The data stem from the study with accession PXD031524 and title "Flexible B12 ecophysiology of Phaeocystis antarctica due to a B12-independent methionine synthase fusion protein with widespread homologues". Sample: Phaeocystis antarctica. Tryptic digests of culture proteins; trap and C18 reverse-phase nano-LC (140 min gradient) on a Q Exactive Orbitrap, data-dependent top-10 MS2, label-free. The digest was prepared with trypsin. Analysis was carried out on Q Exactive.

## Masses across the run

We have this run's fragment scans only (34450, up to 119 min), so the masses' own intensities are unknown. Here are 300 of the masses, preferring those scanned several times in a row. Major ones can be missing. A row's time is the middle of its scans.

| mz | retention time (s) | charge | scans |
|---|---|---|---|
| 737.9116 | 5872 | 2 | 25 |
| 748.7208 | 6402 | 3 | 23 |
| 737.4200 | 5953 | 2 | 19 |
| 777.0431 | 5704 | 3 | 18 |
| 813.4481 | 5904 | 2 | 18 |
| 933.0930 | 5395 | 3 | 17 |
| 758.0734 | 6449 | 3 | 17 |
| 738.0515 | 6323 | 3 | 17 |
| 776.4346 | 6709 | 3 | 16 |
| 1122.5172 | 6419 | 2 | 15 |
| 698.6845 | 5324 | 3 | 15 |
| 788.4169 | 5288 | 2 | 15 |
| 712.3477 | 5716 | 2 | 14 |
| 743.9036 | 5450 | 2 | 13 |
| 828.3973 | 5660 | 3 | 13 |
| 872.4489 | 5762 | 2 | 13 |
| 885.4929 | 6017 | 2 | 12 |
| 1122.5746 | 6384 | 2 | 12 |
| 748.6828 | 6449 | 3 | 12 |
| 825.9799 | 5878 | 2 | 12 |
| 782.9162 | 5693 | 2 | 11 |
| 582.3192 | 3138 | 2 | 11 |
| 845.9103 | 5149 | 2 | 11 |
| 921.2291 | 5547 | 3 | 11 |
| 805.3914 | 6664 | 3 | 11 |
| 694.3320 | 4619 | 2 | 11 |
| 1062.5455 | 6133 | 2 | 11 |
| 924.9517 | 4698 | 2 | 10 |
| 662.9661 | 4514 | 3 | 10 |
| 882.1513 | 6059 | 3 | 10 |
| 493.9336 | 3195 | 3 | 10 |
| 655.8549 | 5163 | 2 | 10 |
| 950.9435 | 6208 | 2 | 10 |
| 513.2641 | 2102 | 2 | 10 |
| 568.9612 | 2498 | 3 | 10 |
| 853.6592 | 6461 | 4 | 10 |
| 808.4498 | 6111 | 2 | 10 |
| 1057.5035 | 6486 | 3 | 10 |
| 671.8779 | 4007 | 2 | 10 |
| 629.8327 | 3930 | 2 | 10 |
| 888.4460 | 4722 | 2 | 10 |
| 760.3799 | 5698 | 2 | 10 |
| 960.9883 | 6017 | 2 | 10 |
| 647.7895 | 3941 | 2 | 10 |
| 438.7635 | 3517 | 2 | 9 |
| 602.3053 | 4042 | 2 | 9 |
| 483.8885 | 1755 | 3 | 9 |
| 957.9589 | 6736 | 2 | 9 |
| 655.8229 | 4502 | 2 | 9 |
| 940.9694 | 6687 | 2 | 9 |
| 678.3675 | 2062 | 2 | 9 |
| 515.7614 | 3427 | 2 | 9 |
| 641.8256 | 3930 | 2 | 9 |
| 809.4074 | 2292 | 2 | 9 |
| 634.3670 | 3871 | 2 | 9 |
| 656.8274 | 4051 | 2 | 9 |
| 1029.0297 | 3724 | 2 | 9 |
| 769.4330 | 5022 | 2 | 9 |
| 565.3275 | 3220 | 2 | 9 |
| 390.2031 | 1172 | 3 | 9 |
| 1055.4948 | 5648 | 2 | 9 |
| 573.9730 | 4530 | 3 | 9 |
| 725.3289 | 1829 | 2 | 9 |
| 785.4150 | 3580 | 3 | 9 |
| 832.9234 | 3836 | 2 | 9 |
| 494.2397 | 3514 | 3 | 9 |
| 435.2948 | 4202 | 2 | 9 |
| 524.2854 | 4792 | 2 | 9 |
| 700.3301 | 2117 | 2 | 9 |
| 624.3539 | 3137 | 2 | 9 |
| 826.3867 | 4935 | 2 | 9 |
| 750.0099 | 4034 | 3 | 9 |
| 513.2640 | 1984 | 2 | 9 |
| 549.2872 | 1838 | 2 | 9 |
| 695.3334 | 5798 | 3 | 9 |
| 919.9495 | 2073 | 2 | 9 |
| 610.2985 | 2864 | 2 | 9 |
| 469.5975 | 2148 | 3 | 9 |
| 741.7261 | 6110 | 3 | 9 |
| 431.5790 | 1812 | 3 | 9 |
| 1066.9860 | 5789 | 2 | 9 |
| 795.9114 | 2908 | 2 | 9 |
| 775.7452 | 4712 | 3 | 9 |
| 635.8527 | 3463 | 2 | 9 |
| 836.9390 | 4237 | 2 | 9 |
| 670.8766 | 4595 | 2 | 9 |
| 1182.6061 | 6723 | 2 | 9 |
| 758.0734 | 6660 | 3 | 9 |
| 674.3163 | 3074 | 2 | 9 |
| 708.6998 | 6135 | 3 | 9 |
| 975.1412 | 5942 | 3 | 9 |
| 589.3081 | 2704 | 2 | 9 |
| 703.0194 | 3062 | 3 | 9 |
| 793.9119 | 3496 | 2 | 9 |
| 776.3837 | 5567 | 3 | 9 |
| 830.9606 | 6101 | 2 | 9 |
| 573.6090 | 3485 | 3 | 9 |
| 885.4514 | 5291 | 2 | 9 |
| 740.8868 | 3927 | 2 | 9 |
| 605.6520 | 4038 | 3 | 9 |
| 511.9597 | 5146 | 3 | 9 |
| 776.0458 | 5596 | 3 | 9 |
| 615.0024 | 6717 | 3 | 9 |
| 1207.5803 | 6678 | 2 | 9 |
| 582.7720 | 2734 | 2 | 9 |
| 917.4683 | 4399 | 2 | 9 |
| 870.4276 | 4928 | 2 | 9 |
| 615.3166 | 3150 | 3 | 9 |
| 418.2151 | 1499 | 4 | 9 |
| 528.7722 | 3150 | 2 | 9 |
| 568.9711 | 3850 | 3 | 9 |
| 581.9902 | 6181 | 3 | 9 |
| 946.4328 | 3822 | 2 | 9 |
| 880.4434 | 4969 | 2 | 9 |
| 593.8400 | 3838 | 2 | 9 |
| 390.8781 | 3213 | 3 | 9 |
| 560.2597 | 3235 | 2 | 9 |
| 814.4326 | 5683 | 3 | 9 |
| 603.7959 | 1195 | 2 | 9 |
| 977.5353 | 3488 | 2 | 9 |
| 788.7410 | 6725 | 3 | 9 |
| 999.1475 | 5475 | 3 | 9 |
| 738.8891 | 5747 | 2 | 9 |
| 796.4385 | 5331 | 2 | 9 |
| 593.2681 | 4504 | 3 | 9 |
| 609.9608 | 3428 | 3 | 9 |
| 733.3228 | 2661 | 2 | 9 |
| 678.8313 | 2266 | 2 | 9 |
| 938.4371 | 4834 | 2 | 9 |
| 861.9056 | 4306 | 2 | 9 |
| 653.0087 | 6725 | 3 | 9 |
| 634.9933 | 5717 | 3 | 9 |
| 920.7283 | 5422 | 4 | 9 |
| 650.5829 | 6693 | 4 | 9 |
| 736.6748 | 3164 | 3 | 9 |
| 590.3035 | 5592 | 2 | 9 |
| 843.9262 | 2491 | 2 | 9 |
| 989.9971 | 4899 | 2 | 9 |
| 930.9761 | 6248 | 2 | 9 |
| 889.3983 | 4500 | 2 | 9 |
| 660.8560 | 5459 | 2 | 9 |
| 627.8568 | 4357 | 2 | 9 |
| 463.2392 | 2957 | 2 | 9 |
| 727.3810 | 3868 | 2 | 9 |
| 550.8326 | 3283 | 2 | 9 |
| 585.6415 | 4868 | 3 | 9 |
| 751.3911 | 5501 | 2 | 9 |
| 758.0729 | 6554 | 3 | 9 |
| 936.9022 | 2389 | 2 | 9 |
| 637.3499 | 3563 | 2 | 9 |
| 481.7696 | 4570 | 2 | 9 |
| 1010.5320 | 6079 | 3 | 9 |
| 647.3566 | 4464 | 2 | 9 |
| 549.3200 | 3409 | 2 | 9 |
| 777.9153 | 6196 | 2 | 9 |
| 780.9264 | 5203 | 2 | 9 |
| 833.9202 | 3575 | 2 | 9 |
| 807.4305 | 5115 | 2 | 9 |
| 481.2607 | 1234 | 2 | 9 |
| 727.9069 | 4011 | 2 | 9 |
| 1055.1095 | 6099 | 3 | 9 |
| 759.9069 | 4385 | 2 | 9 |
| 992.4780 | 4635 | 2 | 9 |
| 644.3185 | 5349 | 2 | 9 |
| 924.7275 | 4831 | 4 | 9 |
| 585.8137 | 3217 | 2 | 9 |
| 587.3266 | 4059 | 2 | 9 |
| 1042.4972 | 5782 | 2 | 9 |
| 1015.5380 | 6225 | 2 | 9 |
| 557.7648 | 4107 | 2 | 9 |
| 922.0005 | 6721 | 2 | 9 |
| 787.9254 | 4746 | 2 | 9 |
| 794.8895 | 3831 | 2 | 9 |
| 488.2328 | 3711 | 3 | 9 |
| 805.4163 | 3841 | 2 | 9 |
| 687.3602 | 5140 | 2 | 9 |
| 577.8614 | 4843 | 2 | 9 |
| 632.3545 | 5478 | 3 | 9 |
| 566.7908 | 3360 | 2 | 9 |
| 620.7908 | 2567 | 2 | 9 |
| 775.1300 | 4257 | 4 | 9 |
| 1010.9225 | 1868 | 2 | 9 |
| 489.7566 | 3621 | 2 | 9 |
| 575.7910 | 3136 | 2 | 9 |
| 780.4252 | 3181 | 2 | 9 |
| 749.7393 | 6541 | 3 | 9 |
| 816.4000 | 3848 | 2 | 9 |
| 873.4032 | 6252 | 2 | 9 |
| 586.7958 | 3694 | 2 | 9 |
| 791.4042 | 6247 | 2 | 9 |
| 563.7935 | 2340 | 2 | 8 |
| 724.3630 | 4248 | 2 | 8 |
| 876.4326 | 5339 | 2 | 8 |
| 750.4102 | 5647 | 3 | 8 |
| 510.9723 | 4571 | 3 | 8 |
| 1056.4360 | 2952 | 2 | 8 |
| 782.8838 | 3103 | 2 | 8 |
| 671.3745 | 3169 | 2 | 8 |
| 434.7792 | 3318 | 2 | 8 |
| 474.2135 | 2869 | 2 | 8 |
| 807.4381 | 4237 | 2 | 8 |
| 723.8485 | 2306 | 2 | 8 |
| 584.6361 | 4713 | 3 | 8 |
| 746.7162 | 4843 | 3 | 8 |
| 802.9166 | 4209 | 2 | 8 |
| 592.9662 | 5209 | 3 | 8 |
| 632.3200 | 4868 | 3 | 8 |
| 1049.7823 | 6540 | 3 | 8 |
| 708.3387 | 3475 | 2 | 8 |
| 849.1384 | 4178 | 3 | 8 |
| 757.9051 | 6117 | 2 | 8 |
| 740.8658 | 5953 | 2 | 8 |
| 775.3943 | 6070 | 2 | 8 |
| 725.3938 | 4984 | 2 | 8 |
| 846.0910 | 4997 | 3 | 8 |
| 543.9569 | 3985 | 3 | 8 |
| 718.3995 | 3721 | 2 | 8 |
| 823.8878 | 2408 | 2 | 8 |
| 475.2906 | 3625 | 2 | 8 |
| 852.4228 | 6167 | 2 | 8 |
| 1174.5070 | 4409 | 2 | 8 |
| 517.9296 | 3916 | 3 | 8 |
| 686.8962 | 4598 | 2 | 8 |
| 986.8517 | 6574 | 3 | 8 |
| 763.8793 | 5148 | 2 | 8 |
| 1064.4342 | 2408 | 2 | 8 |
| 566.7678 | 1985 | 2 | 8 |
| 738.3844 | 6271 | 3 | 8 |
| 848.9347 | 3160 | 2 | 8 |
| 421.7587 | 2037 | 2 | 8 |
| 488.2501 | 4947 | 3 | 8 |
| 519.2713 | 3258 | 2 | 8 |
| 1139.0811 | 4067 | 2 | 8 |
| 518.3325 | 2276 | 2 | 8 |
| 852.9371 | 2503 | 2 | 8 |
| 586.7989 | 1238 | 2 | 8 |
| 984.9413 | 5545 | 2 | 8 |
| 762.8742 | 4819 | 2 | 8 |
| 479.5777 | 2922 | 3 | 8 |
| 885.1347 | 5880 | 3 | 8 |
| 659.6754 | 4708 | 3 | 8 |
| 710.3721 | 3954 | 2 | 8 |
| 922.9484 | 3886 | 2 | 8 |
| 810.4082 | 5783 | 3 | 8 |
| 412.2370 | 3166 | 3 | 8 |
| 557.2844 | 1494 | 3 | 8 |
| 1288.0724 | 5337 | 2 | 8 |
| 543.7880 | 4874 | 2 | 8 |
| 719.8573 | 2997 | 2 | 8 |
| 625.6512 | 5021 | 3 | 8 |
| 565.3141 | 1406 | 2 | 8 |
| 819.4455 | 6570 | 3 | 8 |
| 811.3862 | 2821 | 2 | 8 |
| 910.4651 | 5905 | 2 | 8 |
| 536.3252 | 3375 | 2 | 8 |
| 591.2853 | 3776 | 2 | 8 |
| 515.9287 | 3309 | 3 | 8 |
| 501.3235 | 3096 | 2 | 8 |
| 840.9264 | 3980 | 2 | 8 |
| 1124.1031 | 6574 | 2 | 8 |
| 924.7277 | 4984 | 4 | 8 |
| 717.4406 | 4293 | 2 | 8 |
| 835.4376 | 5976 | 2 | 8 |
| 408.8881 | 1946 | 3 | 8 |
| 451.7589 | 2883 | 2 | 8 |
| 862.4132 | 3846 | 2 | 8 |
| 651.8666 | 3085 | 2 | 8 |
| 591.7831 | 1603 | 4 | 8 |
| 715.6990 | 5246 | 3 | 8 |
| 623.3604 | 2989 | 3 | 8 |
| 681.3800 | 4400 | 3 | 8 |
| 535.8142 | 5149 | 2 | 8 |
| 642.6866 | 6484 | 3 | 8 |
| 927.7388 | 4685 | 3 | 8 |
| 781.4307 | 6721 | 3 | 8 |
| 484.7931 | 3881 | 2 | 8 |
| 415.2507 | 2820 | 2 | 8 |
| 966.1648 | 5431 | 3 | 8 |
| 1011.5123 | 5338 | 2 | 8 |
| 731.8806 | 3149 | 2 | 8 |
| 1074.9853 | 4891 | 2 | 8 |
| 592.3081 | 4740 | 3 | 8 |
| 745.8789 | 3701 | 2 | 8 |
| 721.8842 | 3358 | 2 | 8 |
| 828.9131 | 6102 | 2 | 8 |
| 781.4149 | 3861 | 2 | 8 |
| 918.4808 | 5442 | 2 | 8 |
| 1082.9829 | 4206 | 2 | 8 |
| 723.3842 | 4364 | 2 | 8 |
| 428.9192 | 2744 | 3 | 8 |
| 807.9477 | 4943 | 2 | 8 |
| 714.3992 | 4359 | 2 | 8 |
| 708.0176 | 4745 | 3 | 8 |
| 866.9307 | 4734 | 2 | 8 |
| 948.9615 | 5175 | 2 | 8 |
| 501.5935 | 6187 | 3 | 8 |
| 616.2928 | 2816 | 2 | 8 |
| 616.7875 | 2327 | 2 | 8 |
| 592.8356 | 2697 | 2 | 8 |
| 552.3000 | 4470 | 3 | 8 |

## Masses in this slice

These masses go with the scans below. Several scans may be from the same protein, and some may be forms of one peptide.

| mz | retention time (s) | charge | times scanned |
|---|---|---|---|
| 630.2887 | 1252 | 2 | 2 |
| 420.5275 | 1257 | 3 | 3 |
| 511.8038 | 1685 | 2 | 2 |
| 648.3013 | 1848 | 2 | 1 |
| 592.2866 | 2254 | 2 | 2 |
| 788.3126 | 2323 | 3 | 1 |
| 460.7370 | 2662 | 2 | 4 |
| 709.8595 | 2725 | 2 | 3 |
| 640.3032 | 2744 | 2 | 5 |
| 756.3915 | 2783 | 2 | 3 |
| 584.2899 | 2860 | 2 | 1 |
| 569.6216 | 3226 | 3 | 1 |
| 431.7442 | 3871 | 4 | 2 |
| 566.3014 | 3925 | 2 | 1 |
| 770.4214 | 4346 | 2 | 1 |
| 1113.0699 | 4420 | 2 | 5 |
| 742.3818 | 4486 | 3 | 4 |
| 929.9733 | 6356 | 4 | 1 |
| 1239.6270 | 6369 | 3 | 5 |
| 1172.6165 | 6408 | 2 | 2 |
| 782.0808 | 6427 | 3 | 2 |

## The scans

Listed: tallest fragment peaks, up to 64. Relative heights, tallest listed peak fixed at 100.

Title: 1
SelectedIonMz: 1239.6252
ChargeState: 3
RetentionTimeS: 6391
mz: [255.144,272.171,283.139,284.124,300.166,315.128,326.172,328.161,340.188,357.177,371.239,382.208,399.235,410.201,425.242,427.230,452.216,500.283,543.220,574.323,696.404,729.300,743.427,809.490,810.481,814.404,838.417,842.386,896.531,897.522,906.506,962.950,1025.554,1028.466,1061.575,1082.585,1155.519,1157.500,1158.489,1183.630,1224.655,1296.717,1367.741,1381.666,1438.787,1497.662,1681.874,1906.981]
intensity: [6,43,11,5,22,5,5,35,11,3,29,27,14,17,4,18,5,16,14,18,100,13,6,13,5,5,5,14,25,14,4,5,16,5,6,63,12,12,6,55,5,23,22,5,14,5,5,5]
Interpretation: GGNVVPADC[+57.0215]VWLGEEPLEIDQAALTGESLPVEVPR
P(correct): 90%
Protein: Plasma membrane ATPase (PANT1444_LOCUS19068, A0A7S0I0Q1)
Annotated peaks:
  272.171 y2+
  371.239 y3+
  500.283 y4+
  696.404 y6+
  809.490 y7+
  1025.554 y9+
  1082.585 y10+
  1183.630 y11+
  1296.717 y12+
  1367.741 y13+
  1438.787 y14+
  1681.874 y16+
  328.161 b4+
  427.230 b5+
  1155.519 b11+
  255.144 y2-NH3+
  340.188 y6-NH3++
  1906.981 y18-NH3+
  410.201 b5-NH3+
  300.166 a4+
  399.235 a5+
  284.124 internal PAD
  315.128 internal DQA
  326.172 internal PVE
  357.177 internal IDQ
  425.242 internal PVEV
  543.220 internal PADC[+57.0215]V
  729.300 internal PADC[+57.0215]VW

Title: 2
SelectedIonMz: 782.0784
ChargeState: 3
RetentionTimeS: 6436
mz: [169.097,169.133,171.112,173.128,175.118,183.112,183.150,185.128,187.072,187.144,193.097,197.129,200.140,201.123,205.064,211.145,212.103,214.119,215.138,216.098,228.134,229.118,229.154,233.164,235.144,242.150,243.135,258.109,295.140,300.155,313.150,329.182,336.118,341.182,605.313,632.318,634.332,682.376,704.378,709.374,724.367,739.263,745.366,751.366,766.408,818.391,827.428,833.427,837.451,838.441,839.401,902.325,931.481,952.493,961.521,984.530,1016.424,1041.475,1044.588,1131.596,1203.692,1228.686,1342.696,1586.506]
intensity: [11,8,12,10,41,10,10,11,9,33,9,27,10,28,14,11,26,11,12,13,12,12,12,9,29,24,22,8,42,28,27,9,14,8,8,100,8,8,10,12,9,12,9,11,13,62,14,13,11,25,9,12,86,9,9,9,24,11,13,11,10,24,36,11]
Interpretation: QIDLGTNIFPNTVLWPASAMR
P(correct): 90%
Protein: Plasma membrane ATPase (PANT1444_LOCUS19068, A0A7S0I0Q1)
Annotated peaks:
  175.118 y1+
  632.318 y6+
  818.391 y7+
  931.481 y8+
  1131.596 y10+
  1342.696 y12+
  242.150 b2+
  724.367 b7-H2O+
  837.451 b8-H2O+
  329.182 a3+
  295.140 internal PNT-H2O
  313.150 internal PNT

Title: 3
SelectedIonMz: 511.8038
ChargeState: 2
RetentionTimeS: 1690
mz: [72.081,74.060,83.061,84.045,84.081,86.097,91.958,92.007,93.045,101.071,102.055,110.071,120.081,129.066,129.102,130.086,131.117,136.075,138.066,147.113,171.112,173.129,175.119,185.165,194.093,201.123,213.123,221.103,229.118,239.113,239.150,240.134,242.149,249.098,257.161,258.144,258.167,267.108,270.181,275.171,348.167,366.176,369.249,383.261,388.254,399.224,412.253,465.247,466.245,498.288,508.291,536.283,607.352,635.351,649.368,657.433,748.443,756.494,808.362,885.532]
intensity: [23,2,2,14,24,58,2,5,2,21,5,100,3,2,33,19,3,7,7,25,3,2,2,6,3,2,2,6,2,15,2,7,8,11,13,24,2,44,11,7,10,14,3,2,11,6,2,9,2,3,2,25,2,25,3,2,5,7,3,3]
Interpretation: HEVVAVLQK
P(correct): 99%
Protein: Plasma membrane ATPase (PANT1444_LOCUS19068, A0A7S0I0Q1)
Annotated peaks:
  147.113 y1+
  275.171 y2+
  388.254 y3+
  657.433 y6+
  756.494 y7+
  885.532 y8+
  267.108 b2+
  366.176 b3+
  465.247 b4+
  536.283 b5+
  635.351 b6+
  748.443 b7+
  129.102 y1-H2O+
  130.086 y1-NH3+
  257.161 y2-H2O+
  258.144 y2-NH3+
  249.098 b2-H2O+
  348.167 b3-H2O+
  239.113 a2+
  508.291 a5+
  607.352 a6+
  171.112 internal VA
  201.123 internal EV-CO
  229.118 internal EV
  242.149 internal LQ
  270.181 internal VVA
  369.249 internal VVAV
  399.224 internal EVVA
  412.253 internal AVLQ
  72.081 imm(V)
  84.045 imm(E-H2O)
  84.081 imm(K-NH3)
  86.097 imm(L/I)
  101.071 imm(Q)
  102.055 imm(E)
  110.071 imm(H)

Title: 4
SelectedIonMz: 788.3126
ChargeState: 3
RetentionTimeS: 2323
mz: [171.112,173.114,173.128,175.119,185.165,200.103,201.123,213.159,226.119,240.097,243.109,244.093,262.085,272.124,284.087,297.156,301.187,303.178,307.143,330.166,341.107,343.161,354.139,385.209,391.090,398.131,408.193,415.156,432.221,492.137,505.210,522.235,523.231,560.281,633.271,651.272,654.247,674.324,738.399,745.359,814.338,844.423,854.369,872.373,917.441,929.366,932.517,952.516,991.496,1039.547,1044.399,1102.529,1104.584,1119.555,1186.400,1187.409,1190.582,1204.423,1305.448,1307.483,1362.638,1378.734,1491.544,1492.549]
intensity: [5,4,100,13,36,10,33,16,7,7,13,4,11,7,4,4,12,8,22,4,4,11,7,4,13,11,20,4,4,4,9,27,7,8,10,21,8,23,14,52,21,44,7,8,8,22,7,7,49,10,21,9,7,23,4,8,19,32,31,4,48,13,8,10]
Interpretation: TVEGDGGQQWTC[+57.0215]DDYENTC[+57.0215]K
P(correct): 99%
Protein: Plasma membrane ATPase (PANT1444_LOCUS19068, A0A7S0I0Q1)
Annotated peaks:
  307.143 y2+
  408.193 y3+
  522.235 y4+
  651.272 y5+
  814.338 y6+
  929.366 y7+
  1044.399 y8+
  1204.423 y9+
  1491.544 y11+
  201.123 b2+
  330.166 b3+
  872.373 b9+
  505.210 y4-NH3+
  633.271 y5-H2O+
  1186.400 y9-H2O+
  1187.409 y9-NH3+
  854.369 b9-H2O+
  173.128 a2+
  243.109 internal GGQ
  244.093 internal EN
  262.085 internal TC[+57.0215]
  391.090 internal C[+57.0215]DD
  492.137 internal TC[+57.0215]DD
  1492.549 y11+ isotope

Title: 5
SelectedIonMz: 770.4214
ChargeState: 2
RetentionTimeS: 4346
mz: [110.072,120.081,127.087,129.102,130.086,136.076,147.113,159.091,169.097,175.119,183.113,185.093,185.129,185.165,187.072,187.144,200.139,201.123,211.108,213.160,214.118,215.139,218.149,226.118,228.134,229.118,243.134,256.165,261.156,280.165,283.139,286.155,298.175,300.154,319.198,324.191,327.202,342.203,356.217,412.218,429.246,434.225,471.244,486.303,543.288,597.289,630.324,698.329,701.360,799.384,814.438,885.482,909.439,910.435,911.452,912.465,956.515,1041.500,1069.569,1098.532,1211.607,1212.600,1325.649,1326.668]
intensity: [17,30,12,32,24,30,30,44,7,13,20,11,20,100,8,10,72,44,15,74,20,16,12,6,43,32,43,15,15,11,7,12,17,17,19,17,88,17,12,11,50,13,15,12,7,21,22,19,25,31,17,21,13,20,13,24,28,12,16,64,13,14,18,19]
Interpretation: EVLELAALASNPANK
P(correct): 99%
Protein: Plasma membrane ATPase (PANT1444_LOCUS19068, A0A7S0I0Q1)
Annotated peaks:
  147.113 y1+
  261.156 y2+
  429.246 y4+
  543.288 y5+
  630.324 y6+
  701.360 y7+
  814.438 y8+
  885.482 y9+
  956.515 y10+
  229.118 b2+
  342.203 b3+
  471.244 b4+
  129.102 y1-H2O+
  130.086 y1-NH3+
  412.218 y4-NH3+
  211.108 b2-H2O+
  324.191 b3-H2O+
  201.123 a2+
  256.165 internal LAA
  283.139 internal NPA
  327.202 internal AALA
  356.217 internal LEL

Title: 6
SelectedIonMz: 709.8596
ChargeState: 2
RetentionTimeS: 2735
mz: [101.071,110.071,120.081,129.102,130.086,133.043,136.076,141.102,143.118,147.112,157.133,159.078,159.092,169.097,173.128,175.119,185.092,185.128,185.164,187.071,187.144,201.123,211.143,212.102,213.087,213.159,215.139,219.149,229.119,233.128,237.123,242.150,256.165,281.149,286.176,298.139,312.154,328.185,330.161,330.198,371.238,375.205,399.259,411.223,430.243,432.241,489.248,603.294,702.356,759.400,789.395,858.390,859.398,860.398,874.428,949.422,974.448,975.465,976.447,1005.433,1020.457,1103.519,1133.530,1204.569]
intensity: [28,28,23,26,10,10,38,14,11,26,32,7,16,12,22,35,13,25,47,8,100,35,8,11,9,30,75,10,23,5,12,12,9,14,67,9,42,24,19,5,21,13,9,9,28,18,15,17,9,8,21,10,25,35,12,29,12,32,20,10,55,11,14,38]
Interpretation: TIAIAC[+57.0215]SVNGGPMK
P(correct): 99%
Protein: Plasma membrane ATPase (PANT1444_LOCUS19068, A0A7S0I0Q1)
Annotated peaks:
  147.112 y1+
  375.205 y3+
  489.248 y5+
  603.294 y6+
  702.356 y7+
  789.395 y8+
  949.422 y9+
  1020.457 y10+
  1133.530 y11+
  1204.569 y12+
  215.139 b2+
  286.176 b3+
  399.259 b4+
  129.102 y1-H2O+
  130.086 y1-NH3+
  187.144 a2+
  212.102 internal GGP
  256.165 internal AIA
  133.043 imm(C(cam))

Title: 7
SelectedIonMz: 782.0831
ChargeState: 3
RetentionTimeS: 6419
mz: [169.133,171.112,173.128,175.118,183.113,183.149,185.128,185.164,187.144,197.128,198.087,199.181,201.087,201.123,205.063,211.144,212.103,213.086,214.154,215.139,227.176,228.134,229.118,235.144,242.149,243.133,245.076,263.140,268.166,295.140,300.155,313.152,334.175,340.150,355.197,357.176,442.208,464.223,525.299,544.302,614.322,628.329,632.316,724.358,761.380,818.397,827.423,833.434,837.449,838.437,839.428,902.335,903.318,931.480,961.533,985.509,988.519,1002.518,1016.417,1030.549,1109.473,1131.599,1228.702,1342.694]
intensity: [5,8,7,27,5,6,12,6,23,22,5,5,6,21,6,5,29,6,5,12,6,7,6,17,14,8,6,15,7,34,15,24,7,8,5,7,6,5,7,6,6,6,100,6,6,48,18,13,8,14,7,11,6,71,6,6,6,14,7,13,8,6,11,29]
The same precursor as scan 2 and at about the same time. Recurring here: that scan's b2+, y1+, y6+, y7+, y8+, y10+ and y12+.
Interpretation: QIDLGTNIFPNTVLWPASAMR
P(correct): 90%
Protein: Plasma membrane ATPase (PANT1444_LOCUS19068, A0A7S0I0Q1)
Annotated peaks:
  175.118 y1+
  464.223 y4+
  632.316 y6+
  818.397 y7+
  931.480 y8+
  1030.549 y9+
  1131.599 y10+
  1342.694 y12+
  242.149 b2+
  357.176 b3+
  628.329 b6+
  1002.518 b9+
  614.322 y11-H2O++
  340.150 b3-NH3+
  724.358 b7-H2O+
  837.449 b8-H2O+
  838.437 b8-NH3+
  214.154 a2+
  171.112 internal LG
  173.128 internal TV-CO
  183.113 internal TV-H2O
  201.123 internal TV
  212.103 internal PN
  228.134 internal NI
  229.118 internal ID
  295.140 internal PNT-H2O
  313.152 internal PNT
  442.208 internal WPAS
  525.299 internal PNTVL

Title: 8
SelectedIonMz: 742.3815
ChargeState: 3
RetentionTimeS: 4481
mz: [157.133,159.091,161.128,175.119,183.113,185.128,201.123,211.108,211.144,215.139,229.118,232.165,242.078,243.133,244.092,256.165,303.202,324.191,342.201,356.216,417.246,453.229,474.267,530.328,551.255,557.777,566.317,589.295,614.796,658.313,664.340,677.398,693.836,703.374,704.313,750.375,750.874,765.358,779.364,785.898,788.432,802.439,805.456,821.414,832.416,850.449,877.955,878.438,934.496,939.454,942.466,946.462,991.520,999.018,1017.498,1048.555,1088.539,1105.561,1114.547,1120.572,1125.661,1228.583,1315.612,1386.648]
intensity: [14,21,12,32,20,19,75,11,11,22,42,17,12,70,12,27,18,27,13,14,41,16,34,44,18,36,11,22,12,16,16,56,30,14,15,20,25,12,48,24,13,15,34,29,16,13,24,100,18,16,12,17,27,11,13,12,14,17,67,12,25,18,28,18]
Relative to scan 5, this peptide measures about 685.29 Da heavier. The peaks in common include scan 5's b2+ and b3+. Shifted by that mass: that scan's y1+ to 832.416 (y7+ here), y2+ to 946.462 (y8+ here), y4+ to 1114.547 (y10+ here), y5+ to 1228.583 (y11+ here), y6+ to 1315.612 (y12+ here).
Interpretation: EVLELAALASNPANKDDAIDR
P(correct): 90%
Protein: Plasma membrane ATPase (PANT1444_LOCUS19068, A0A7S0I0Q1)
Annotated peaks:
  175.119 y1+
  474.267 y4+
  589.295 y5+
  704.313 y6+
  832.416 y7+
  946.462 y8+
  1017.498 y9+
  1114.547 y10+
  557.777 y10++
  1228.583 y11+
  614.796 y11++
  1315.612 y12+
  658.313 y12++
  1386.648 y13+
  693.836 y13++
  750.375 y14++
  785.898 y15++
  821.414 y16++
  877.955 y17++
  942.466 y18++
  999.018 y19++
  1048.555 y20++
  229.118 b2+
  342.201 b3+
  211.108 b2-H2O+
  324.191 b3-H2O+
  453.229 b4-H2O+
  566.317 b5-H2O+
  201.123 a2+
  157.133 internal LA-CO
  185.128 internal LA
  215.139 internal LE-CO
  243.133 internal LE
  256.165 internal LAA
  356.216 internal LEL
  750.874 y14++ isotope

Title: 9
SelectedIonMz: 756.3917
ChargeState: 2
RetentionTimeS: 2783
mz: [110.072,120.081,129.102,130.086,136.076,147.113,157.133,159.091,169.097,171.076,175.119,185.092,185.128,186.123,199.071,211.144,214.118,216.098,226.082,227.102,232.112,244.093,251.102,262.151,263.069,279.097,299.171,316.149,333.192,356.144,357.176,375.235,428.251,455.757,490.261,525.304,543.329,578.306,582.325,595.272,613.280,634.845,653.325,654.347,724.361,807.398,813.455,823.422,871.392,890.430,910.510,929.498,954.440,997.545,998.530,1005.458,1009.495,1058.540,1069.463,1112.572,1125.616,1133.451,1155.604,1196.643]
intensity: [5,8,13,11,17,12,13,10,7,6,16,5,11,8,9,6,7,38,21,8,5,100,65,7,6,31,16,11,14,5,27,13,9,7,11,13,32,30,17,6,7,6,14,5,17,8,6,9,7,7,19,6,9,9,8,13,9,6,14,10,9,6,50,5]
Interpretation: NEIPEEKEPLWK
P(correct): 99%
Protein: Plasma membrane ATPase (PANT1444_LOCUS19068, A0A7S0I0Q1)
Annotated peaks:
  147.113 y1+
  333.192 y2+
  543.329 y4+
  1155.604 y9+
  578.306 y9++
  634.845 y10++
  244.093 b2+
  357.176 b3+
  129.102 y1-H2O+
  130.086 y1-NH3+
  226.082 b2-H2O+
  216.098 a2+
  356.144 internal PEE
  613.280 internal PEEKE
  159.091 imm(W)

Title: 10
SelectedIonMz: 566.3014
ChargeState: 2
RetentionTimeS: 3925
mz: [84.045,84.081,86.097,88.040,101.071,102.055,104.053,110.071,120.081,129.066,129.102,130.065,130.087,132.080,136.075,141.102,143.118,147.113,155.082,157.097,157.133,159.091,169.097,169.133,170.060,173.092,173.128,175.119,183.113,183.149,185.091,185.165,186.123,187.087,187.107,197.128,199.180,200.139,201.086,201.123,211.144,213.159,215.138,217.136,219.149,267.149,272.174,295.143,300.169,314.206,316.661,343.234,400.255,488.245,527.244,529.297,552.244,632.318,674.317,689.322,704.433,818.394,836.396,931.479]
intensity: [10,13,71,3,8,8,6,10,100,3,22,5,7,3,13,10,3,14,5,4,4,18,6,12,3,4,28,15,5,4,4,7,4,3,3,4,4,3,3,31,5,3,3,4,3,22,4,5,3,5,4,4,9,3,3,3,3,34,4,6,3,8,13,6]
Relative to scan 2, the neutral mass is about 1212.63 Da lighter. Recurring here: scan 2's y1+, y6+, y7+ and y8+.
Interpretation: TVLWPASAMR
P(correct): 50%
Protein: Plasma membrane ATPase (PANT1444_LOCUS19068, A0A7S0I0Q1), if the peptide is right
Annotated peaks:
  175.119 y1+
  632.318 y6+
  316.661 y6++
  818.394 y7+
  931.479 y8+
  201.123 b2+
  314.206 b3+
  183.113 b2-H2O+
  173.128 a2+
  86.097 imm(L/I)
  104.053 imm(M)
  159.091 imm(W)

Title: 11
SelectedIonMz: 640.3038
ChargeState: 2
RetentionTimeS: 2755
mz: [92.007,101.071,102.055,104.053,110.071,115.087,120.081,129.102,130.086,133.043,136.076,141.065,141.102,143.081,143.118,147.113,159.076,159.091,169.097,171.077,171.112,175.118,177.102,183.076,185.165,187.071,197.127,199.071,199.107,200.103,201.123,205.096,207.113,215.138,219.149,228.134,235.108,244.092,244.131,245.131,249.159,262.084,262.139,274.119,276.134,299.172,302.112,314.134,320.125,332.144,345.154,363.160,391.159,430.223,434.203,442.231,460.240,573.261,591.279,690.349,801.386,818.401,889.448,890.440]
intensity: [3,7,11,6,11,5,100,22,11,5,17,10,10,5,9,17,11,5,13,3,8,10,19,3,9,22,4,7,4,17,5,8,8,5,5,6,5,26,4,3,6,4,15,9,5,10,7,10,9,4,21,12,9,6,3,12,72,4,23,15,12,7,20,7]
Interpretation: ADGFAQVMPTDK
P(correct): 99%
Protein: Plasma membrane ATPase (PANT1444_LOCUS19068, A0A7S0I0Q1)
Annotated peaks:
  147.113 y1+
  262.139 y2+
  460.240 y4+
  591.279 y5+
  690.349 y6+
  818.401 y7+
  889.448 y8+
  187.071 b2+
  244.092 b3+
  391.159 b4+
  129.102 y1-H2O+
  130.086 y1-NH3+
  244.131 y2-H2O+
  442.231 y4-H2O+
  801.386 y7-NH3+
  159.076 a2+
  171.112 internal PT-CO
  177.102 internal GF-CO
  199.107 internal PT
  200.103 internal AQ
  205.096 internal GF
  228.134 internal QV
  276.134 internal GFA
  299.172 internal AQV
  314.134 internal PTD
  320.125 internal DGF
  101.071 imm(Q)
  104.053 imm(M)
  120.081 imm(F)

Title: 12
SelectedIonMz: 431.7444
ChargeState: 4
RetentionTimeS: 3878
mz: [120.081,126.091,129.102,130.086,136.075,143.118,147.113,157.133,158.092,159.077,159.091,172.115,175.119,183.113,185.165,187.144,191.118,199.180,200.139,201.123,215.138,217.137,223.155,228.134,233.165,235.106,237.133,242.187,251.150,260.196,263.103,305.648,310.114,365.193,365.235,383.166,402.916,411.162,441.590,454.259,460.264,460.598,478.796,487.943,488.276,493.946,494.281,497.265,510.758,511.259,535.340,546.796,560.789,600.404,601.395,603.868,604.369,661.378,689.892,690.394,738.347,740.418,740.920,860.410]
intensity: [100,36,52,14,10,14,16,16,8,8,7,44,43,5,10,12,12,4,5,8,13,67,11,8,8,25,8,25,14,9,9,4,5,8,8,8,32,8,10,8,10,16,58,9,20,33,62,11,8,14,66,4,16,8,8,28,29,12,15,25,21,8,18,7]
Interpretation: MITGDHLNIAK[+42.0470]ELAR
P(correct): 85%
Protein: Plasma membrane ATPase (PANT1444_LOCUS19068, A0A7S0I0Q1)
Annotated peaks:
  175.119 y1+
  488.276 y4+
  365.235 y6++
  478.796 y8++
  535.340 y9++
  603.868 y10++
  402.916 y10+++
  661.378 y11++
  689.892 y12++
  460.264 y12+++
  740.418 y13++
  493.946 y13+++
  158.092 y1-NH3+
  217.137 a2+
  310.114 internal GDH
  365.193 internal HLN
  411.162 internal TGDH
  460.598 y12+++ isotope
  604.369 y10++ isotope
  690.394 y12++ isotope

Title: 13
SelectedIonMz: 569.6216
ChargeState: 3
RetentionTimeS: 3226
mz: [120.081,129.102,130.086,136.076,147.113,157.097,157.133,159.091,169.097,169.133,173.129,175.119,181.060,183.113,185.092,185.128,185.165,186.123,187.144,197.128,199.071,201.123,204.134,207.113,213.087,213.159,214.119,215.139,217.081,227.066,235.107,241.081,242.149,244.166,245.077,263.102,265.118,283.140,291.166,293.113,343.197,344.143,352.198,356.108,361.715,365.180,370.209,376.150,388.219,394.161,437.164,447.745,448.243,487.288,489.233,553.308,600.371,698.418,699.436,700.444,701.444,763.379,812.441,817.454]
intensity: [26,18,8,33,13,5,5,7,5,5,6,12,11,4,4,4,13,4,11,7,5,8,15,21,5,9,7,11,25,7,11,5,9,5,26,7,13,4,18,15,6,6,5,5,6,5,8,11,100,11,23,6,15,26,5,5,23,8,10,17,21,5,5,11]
Interpretation: YETLQEDEVIVPSGK
P(correct): 99%
Protein: Plasma membrane ATPase (PANT1444_LOCUS19068, A0A7S0I0Q1)
Annotated peaks:
  147.113 y1+
  204.134 y2+
  291.166 y3+
  388.219 y4+
  487.288 y5+
  600.371 y6+
  699.436 y7+
  293.113 b2+
  394.161 b3+
  129.102 y1-H2O+
  130.086 y1-NH3+
  186.123 y2-H2O+
  370.209 y4-H2O+
  376.150 b3-H2O+
  489.233 b4-H2O+
  265.118 a2+
  157.097 internal PS-CO
  169.133 internal VP-CO
  185.092 internal PS
  185.165 internal VI-CO
  187.144 internal TL-CO
  197.128 internal VP
  213.159 internal VI
  215.139 internal TL
  217.081 internal ED-CO
  227.066 internal ED-H2O
  242.149 internal LQ
  245.077 internal ED
  343.197 internal TLQ
  344.143 internal DEV
  136.076 imm(Y)

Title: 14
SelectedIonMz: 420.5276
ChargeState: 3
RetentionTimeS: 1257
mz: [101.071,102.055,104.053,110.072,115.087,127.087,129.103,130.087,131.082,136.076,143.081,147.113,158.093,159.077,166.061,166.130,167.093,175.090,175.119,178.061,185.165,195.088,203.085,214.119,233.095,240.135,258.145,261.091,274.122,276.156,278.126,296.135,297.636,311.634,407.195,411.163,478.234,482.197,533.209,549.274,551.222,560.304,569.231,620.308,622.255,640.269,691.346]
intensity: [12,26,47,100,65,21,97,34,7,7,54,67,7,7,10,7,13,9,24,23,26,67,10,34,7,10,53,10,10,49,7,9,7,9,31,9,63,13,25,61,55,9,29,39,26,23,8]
Interpretation: GHTDASAAAAMEK
P(correct): 99%
Protein: Plasma membrane ATPase (PANT1444_LOCUS19068, A0A7S0I0Q1)
Annotated peaks:
  147.113 y1+
  276.156 y2+
  407.195 y3+
  478.234 y4+
  549.274 y5+
  620.308 y6+
  691.346 y7+
  195.088 b2+
  296.135 b3+
  411.163 b4+
  482.197 b5+
  569.231 b6+
  640.269 b7+
  129.103 y1-H2O+
  130.087 y1-NH3+
  258.145 y2-H2O+
  278.126 b3-H2O+
  551.222 b6-H2O+
  622.255 b7-H2O+
  311.634 b7-H2O++
  167.093 a2+
  115.087 internal AA-CO
  131.082 internal AS-CO
  143.081 internal AA
  159.077 internal AS
  175.090 internal AM-CO
  203.085 internal AM
  214.119 internal AAA
  233.095 internal ME-CO
  261.091 internal ME
  274.122 internal AAM
  102.055 imm(E)
  104.053 imm(M)
  110.072 imm(H)

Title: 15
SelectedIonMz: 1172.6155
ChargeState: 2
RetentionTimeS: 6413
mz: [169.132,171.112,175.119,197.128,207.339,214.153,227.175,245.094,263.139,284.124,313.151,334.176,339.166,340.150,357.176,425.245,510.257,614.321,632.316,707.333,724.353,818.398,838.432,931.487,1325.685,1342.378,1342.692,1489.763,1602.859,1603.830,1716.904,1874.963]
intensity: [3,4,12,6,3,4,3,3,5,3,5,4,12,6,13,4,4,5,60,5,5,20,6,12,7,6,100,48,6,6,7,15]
The same neutral mass as scan 2, at another charge and at about the same time. The peaks in common include scan 2's y1+, y6+, y7+, y8+ and y12+.
Interpretation: QIDLGTNIFPNTVLWPASAMR
P(correct): 99%
Protein: Plasma membrane ATPase (PANT1444_LOCUS19068, A0A7S0I0Q1)
Annotated peaks:
  175.119 y1+
  632.316 y6+
  818.398 y7+
  931.487 y8+
  1342.692 y12+
  1489.763 y13+
  1602.859 y14+
  1716.904 y15+
  1874.963 y17+
  357.176 b3+
  614.321 y11-H2O++
  1325.685 y12-NH3+
  339.166 b3-H2O+
  340.150 b3-NH3+
  510.257 b5-NH3+
  724.353 b7-H2O+
  838.432 b8-NH3+
  214.153 a2+
  171.112 internal LG
  313.151 internal PNT

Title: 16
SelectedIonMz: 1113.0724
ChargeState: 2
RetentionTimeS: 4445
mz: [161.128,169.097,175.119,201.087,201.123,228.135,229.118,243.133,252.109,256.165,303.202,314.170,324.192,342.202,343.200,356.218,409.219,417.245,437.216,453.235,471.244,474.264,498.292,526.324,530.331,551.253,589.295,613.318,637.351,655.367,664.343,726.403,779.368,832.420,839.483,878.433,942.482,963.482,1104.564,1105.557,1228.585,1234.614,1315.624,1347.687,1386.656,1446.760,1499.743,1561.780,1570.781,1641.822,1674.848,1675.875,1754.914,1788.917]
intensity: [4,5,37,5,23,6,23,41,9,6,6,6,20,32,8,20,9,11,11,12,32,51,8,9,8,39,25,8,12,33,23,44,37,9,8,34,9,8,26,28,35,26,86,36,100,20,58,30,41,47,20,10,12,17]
Same neutral mass as scan 8, at another charge. Shared peaks include scan 8's y1+, y4+, y5+, y7+, y11+, y12+, y13+ and y18++.
Interpretation: EVLELAALASNPANKDDAIDR
P(correct): 99%
Protein: Plasma membrane ATPase (PANT1444_LOCUS19068, A0A7S0I0Q1)
Annotated peaks:
  175.119 y1+
  474.264 y4+
  589.295 y5+
  832.420 y7+
  1228.585 y11+
  1315.624 y12+
  1386.656 y13+
  1499.743 y14+
  1570.781 y15+
  1641.822 y16+
  1754.914 y17+
  942.482 y18++
  229.118 b2+
  342.202 b3+
  471.244 b4+
  655.367 b6+
  726.403 b7+
  839.483 b8+
  324.192 b3-H2O+
  453.235 b4-H2O+
  637.351 b6-H2O+
  201.123 a2+
  1104.564 precursor-NH3++
  169.097 internal PA
  243.133 internal LE
  256.165 internal LAA
  314.170 internal ELA
  343.200 internal ALAS
  356.218 internal LEL

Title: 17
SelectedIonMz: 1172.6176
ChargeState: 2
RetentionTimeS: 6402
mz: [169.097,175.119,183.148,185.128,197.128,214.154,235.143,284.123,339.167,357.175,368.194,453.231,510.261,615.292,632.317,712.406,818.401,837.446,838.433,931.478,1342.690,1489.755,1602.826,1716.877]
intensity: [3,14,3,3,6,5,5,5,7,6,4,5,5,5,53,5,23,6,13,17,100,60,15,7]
Same precursor as scan 15 and at about the same time. Recurring here: scan 15's y1+, y6+, y7+, y8+, y12+, y13+, y14+ and y15+.
Interpretation: QIDLGTNIFPNTVLWPASAMR
P(correct): 90%
Protein: Plasma membrane ATPase (PANT1444_LOCUS19068, A0A7S0I0Q1)
Annotated peaks:
  175.119 y1+
  632.317 y6+
  818.401 y7+
  931.478 y8+
  1342.690 y12+
  1489.755 y13+
  1602.826 y14+
  1716.877 y15+
  357.175 b3+
  615.292 y6-NH3+
  339.167 b3-H2O+
  453.231 b4-NH3+
  837.446 b8-H2O+
  838.433 b8-NH3+
  214.154 a2+
  169.097 internal PA

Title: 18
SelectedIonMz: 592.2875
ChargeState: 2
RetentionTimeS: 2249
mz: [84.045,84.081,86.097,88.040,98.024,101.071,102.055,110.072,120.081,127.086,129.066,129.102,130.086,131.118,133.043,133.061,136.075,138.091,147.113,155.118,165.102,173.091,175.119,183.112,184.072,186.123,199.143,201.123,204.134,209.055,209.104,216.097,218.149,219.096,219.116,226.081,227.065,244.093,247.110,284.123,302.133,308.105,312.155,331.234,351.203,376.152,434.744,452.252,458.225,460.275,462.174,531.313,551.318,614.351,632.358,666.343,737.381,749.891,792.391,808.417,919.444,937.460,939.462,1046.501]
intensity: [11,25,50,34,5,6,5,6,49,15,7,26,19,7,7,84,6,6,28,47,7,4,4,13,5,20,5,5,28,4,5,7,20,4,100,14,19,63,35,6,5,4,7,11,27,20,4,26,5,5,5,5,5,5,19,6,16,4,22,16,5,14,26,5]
Interpretation: M[+15.9949]VEAADVTFGK
P(correct): 99%
Protein: Plasma membrane ATPase (PANT1444_LOCUS19068, A0A7S0I0Q1)
Annotated peaks:
  147.113 y1+
  204.134 y2+
  351.203 y3+
  452.252 y4+
  551.318 y5+
  666.343 y6+
  737.381 y7+
  808.417 y8+
  937.460 y9+
  247.110 b2+
  376.152 b3+
  129.102 y1-H2O+
  130.086 y1-NH3+
  186.123 y2-H2O+
  919.444 y9-H2O+
  183.112 b2-CH4SO+
  312.155 b3-CH4SO+
  219.116 a2+
  84.045 imm(E-H2O)
  84.081 imm(K-NH3)
  88.040 imm(D)
  102.055 imm(E)
  120.081 imm(F)

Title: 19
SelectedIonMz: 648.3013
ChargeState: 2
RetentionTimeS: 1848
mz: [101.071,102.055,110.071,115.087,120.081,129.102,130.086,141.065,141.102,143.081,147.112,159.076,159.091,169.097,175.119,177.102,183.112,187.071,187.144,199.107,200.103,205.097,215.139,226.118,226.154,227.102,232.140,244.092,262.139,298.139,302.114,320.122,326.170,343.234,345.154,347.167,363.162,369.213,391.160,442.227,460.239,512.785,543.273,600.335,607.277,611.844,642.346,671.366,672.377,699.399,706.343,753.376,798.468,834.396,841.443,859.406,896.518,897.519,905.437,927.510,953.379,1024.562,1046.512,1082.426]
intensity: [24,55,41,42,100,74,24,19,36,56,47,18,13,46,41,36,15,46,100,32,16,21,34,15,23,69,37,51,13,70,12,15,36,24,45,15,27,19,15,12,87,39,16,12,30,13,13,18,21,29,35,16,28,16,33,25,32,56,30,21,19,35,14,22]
Against scan 11, the neutral mass is about 15.99 Da heavier. Recurring here: that scan's b2+, b3+, b4+, y1+, y2+ and y4+. Shifted by that mass: that scan's y5+ to 607.277, y6+ to 706.343, y7+ to 834.396, y8+ to 905.437.
Interpretation: ADGFAQVM[+15.9949]PTDK
P(correct): 99%
Protein: Plasma membrane ATPase (PANT1444_LOCUS19068, A0A7S0I0Q1)
Annotated peaks:
  147.112 y1+
  262.139 y2+
  460.239 y4+
  607.277 y5+
  706.343 y6+
  834.396 y7+
  905.437 y8+
  187.071 b2+
  244.092 b3+
  391.160 b4+
  129.102 y1-H2O+
  130.086 y1-NH3+
  442.227 y4-H2O+
  543.273 y5-CH4SO+
  642.346 y6-CH4SO+
  841.443 y8-CH4SO+
  159.076 a2+
  320.122 internal DGF
  101.071 imm(Q)
  120.081 imm(F)

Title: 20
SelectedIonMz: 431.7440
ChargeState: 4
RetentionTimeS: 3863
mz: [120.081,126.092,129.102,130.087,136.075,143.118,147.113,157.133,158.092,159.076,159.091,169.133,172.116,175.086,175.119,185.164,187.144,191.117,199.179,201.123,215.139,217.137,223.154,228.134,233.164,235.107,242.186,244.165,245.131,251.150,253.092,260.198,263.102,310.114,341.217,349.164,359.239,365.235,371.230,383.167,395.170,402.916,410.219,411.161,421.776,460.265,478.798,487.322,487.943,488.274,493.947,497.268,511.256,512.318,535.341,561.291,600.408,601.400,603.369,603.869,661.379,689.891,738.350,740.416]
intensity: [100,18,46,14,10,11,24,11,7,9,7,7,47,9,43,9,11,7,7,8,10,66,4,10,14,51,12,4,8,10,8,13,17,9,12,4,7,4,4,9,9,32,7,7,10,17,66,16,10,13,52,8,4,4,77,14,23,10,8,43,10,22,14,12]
Same precursor as scan 12 and at about the same time. Recurring here: scan 12's y9++, y10++, y10+++, y11++, y12++, y12+++, y13++ and y13+++.
Interpretation: MITGDHLNIAK[+42.0470]ELAR
P(correct): 85%
Protein: Plasma membrane ATPase (PANT1444_LOCUS19068, A0A7S0I0Q1)
Annotated peaks:
  175.119 y1+
  359.239 y3+
  365.235 y6++
  421.776 y7++
  478.798 y8++
  535.341 y9++
  603.869 y10++
  402.916 y10+++
  661.379 y11++
  689.891 y12++
  460.265 y12+++
  740.416 y13++
  493.947 y13+++
  245.131 b2+
  158.092 y1-NH3+
  217.137 a2+
  159.076 internal TG
  187.144 internal IT-CO
  215.139 internal IT
  223.154 internal HL-CO
  228.134 internal LN
  242.186 internal AK[+42.0470]
  251.150 internal HL
  253.092 internal DH
  310.114 internal GDH
  341.217 internal LNI
  371.230 internal AK[+42.0470]E
  411.161 internal TGDH

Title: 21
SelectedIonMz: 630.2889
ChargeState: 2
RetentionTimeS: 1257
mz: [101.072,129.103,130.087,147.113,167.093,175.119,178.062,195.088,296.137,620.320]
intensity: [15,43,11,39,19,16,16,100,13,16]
Same neutral mass as scan 14, at another charge and at about the same time. The peaks in common include scan 14's b2+, b3+ and y1+.
Interpretation: GHTDASAAAAMEK
P(correct): 90%
Protein: Plasma membrane ATPase (PANT1444_LOCUS19068, A0A7S0I0Q1)
Annotated peaks:
  147.113 y1+
  195.088 b2+
  296.137 b3+
  129.103 y1-H2O+
  130.087 y1-NH3+
  167.093 a2+

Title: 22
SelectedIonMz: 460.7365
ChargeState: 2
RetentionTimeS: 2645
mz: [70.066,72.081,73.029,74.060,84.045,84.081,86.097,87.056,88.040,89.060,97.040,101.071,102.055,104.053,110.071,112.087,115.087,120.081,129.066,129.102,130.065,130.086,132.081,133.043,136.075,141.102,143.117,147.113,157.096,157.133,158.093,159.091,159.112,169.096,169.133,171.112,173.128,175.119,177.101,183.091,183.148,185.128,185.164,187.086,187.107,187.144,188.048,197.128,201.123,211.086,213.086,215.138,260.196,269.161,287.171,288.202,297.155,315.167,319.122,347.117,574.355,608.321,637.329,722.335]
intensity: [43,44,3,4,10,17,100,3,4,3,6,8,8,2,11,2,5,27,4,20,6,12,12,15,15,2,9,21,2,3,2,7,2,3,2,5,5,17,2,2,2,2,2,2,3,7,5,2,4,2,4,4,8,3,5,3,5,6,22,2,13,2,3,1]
Interpretation: C[+57.0215]WGGSIIK
P(correct): 80%
Protein: Plasma membrane ATPase (PANT1444_LOCUS19068, A0A7S0I0Q1), if the peptide is right
Annotated peaks:
  147.113 y1+
  260.196 y2+
  574.355 y6+
  347.117 b2+
  129.102 y1-H2O+
  130.086 y1-NH3+
  133.043 a1+
  319.122 a2+
  315.167 internal GGSI
  84.081 imm(K-NH3)
  86.097 imm(L/I)
  159.091 imm(W)

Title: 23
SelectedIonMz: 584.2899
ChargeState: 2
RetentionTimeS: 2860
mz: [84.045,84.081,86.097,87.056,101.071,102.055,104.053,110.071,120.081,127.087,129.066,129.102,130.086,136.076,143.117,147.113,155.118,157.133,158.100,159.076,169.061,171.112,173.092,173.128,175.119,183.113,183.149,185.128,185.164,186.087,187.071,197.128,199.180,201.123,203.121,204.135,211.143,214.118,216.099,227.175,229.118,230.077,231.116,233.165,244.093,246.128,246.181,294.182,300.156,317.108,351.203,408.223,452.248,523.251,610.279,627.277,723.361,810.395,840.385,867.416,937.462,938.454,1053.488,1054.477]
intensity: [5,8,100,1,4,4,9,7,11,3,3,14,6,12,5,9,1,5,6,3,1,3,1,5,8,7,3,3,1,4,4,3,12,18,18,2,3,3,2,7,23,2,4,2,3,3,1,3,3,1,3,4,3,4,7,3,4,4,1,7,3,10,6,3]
Compared with scan 18, the neutral mass is about 16.00 Da lighter. Shared peaks include scan 18's y1+, y2+, y3+, y4+ and y9+. Moved by the same mass: scan 18's b2+ to 231.116.
Interpretation: MVEAADVTFGK
P(correct): 99%
Protein: Plasma membrane ATPase (PANT1444_LOCUS19068, A0A7S0I0Q1)
Annotated peaks:
  147.113 y1+
  204.135 y2+
  351.203 y3+
  452.248 y4+
  937.462 y9+
  231.116 b2+
  129.102 y1-H2O+
  130.086 y1-NH3+
  203.121 a2+
  84.045 imm(E-H2O)
  84.081 imm(K-NH3)
  102.055 imm(E)
  104.053 imm(M)
  120.081 imm(F)

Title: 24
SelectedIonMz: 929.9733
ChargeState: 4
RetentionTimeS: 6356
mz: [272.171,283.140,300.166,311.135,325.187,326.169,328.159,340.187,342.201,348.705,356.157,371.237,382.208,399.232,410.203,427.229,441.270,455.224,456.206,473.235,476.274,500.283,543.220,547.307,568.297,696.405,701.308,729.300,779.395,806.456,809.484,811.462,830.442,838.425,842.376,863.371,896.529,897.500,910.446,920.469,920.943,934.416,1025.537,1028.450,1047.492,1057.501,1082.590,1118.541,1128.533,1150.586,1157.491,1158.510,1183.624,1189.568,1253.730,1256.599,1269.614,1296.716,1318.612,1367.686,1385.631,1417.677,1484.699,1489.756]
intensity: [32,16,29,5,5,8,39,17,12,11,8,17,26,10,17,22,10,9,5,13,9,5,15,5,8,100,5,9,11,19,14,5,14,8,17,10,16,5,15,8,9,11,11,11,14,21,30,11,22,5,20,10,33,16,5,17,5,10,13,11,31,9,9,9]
Same neutral mass as scan 1, in a different charge state. The peaks in common include that scan's y2+, y3+, y4+, y6+, y7+, y10+, y11+ and y12+.
Interpretation: GGNVVPADC[+57.0215]VWLGEEPLEIDQAALTGESLPVEVPR
P(correct): 90%
Protein: Plasma membrane ATPase (PANT1444_LOCUS19068, A0A7S0I0Q1)
Annotated peaks:
  272.171 y2+
  371.237 y3+
  500.283 y4+
  696.405 y6+
  348.705 y6++
  809.484 y7+
  896.529 y8+
  1082.590 y10+
  1183.624 y11+
  1296.716 y12+
  328.159 b4+
  427.229 b5+
  340.187 y6-NH3++
  311.135 b4-NH3+
  410.203 b5-NH3+
  300.166 a4+
  399.232 a5+
  326.169 internal PVE
  543.220 internal PADC[+57.0215]V
  568.297 internal PLEID
  729.300 internal PADC[+57.0215]VW

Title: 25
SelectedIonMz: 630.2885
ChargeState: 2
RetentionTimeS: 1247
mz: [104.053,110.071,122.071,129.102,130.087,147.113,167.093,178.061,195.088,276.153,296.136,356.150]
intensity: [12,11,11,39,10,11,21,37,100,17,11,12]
The same precursor as scan 21 and at about the same time. Shared peaks include that scan's b2+, b3+ and y1+.
Interpretation: GHTDASAAAAMEK
P(correct): 90%
Protein: Plasma membrane ATPase (PANT1444_LOCUS19068, A0A7S0I0Q1)
Annotated peaks:
  147.113 y1+
  276.153 y2+
  195.088 b2+
  296.136 b3+
  129.102 y1-H2O+
  130.087 y1-NH3+
  167.093 a2+
  104.053 imm(M)
  110.071 imm(H)

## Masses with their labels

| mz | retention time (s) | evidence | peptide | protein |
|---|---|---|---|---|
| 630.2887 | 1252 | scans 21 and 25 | GHTDASAAAAMEK | Plasma membrane ATPase (A0A7S0I0Q1) |
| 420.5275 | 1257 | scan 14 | GHTDASAAAAMEK | Plasma membrane ATPase (A0A7S0I0Q1) |
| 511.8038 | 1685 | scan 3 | HEVVAVLQK | Plasma membrane ATPase (A0A7S0I0Q1) |
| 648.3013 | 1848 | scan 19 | ADGFAQVM[+15.9949]PTDK | Plasma membrane ATPase (A0A7S0I0Q1) |
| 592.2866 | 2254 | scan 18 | M[+15.9949]VEAADVTFGK | Plasma membrane ATPase (A0A7S0I0Q1) |
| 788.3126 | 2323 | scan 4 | TVEGDGGQQWTC[+57.0215]DDYENTC[+57.0215]K | Plasma membrane ATPase (A0A7S0I0Q1) |
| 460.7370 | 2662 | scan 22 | C[+57.0215]WGGSIIK (uncertain) | Plasma membrane ATPase (A0A7S0I0Q1), if the peptide is right |
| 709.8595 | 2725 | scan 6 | TIAIAC[+57.0215]SVNGGPMK | Plasma membrane ATPase (A0A7S0I0Q1) |
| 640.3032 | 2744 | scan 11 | ADGFAQVMPTDK | Plasma membrane ATPase (A0A7S0I0Q1) |
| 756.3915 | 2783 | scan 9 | NEIPEEKEPLWK | Plasma membrane ATPase (A0A7S0I0Q1) |
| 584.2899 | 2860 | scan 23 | MVEAADVTFGK | Plasma membrane ATPase (A0A7S0I0Q1) |
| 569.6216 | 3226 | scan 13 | YETLQEDEVIVPSGK | Plasma membrane ATPase (A0A7S0I0Q1) |
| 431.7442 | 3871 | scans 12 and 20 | MITGDHLNIAK[+42.0470]ELAR | Plasma membrane ATPase (A0A7S0I0Q1) |
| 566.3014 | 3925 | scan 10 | TVLWPASAMR (uncertain) | Plasma membrane ATPase (A0A7S0I0Q1), if the peptide is right |
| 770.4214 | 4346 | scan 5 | EVLELAALASNPANK | Plasma membrane ATPase (A0A7S0I0Q1) |
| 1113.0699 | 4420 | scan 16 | EVLELAALASNPANKDDAIDR | Plasma membrane ATPase (A0A7S0I0Q1) |
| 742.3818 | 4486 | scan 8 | EVLELAALASNPANKDDAIDR | Plasma membrane ATPase (A0A7S0I0Q1) |
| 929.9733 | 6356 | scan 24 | GGNVVPADC[+57.0215]VWLGEEPLEIDQAALTGESLPVEVPR | Plasma membrane ATPase (A0A7S0I0Q1) |
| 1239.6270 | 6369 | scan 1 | GGNVVPADC[+57.0215]VWLGEEPLEIDQAALTGESLPVEVPR | Plasma membrane ATPase (A0A7S0I0Q1) |
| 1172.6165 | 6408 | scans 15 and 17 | QIDLGTNIFPNTVLWPASAMR | Plasma membrane ATPase (A0A7S0I0Q1) |
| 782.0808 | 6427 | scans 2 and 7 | QIDLGTNIFPNTVLWPASAMR | Plasma membrane ATPase (A0A7S0I0Q1) |

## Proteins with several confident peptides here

- Scans 1, 2, 3, 4, 5, 6, 7, 8, 9, 11, 12, 13, 14, 15, 16, 17, 18, 19, 20, 21, 23, 24 and 25: 13 peptides of Plasma membrane ATPase (PANT1444_LOCUS19068, A0A7S0I0Q1). These scans cover residues 11-38, 42-53, 145-179, 354-374, 442-472, 477-490, 521-556 and 563-583 of its 894 residues. Scans 10 and 22 may belong here too.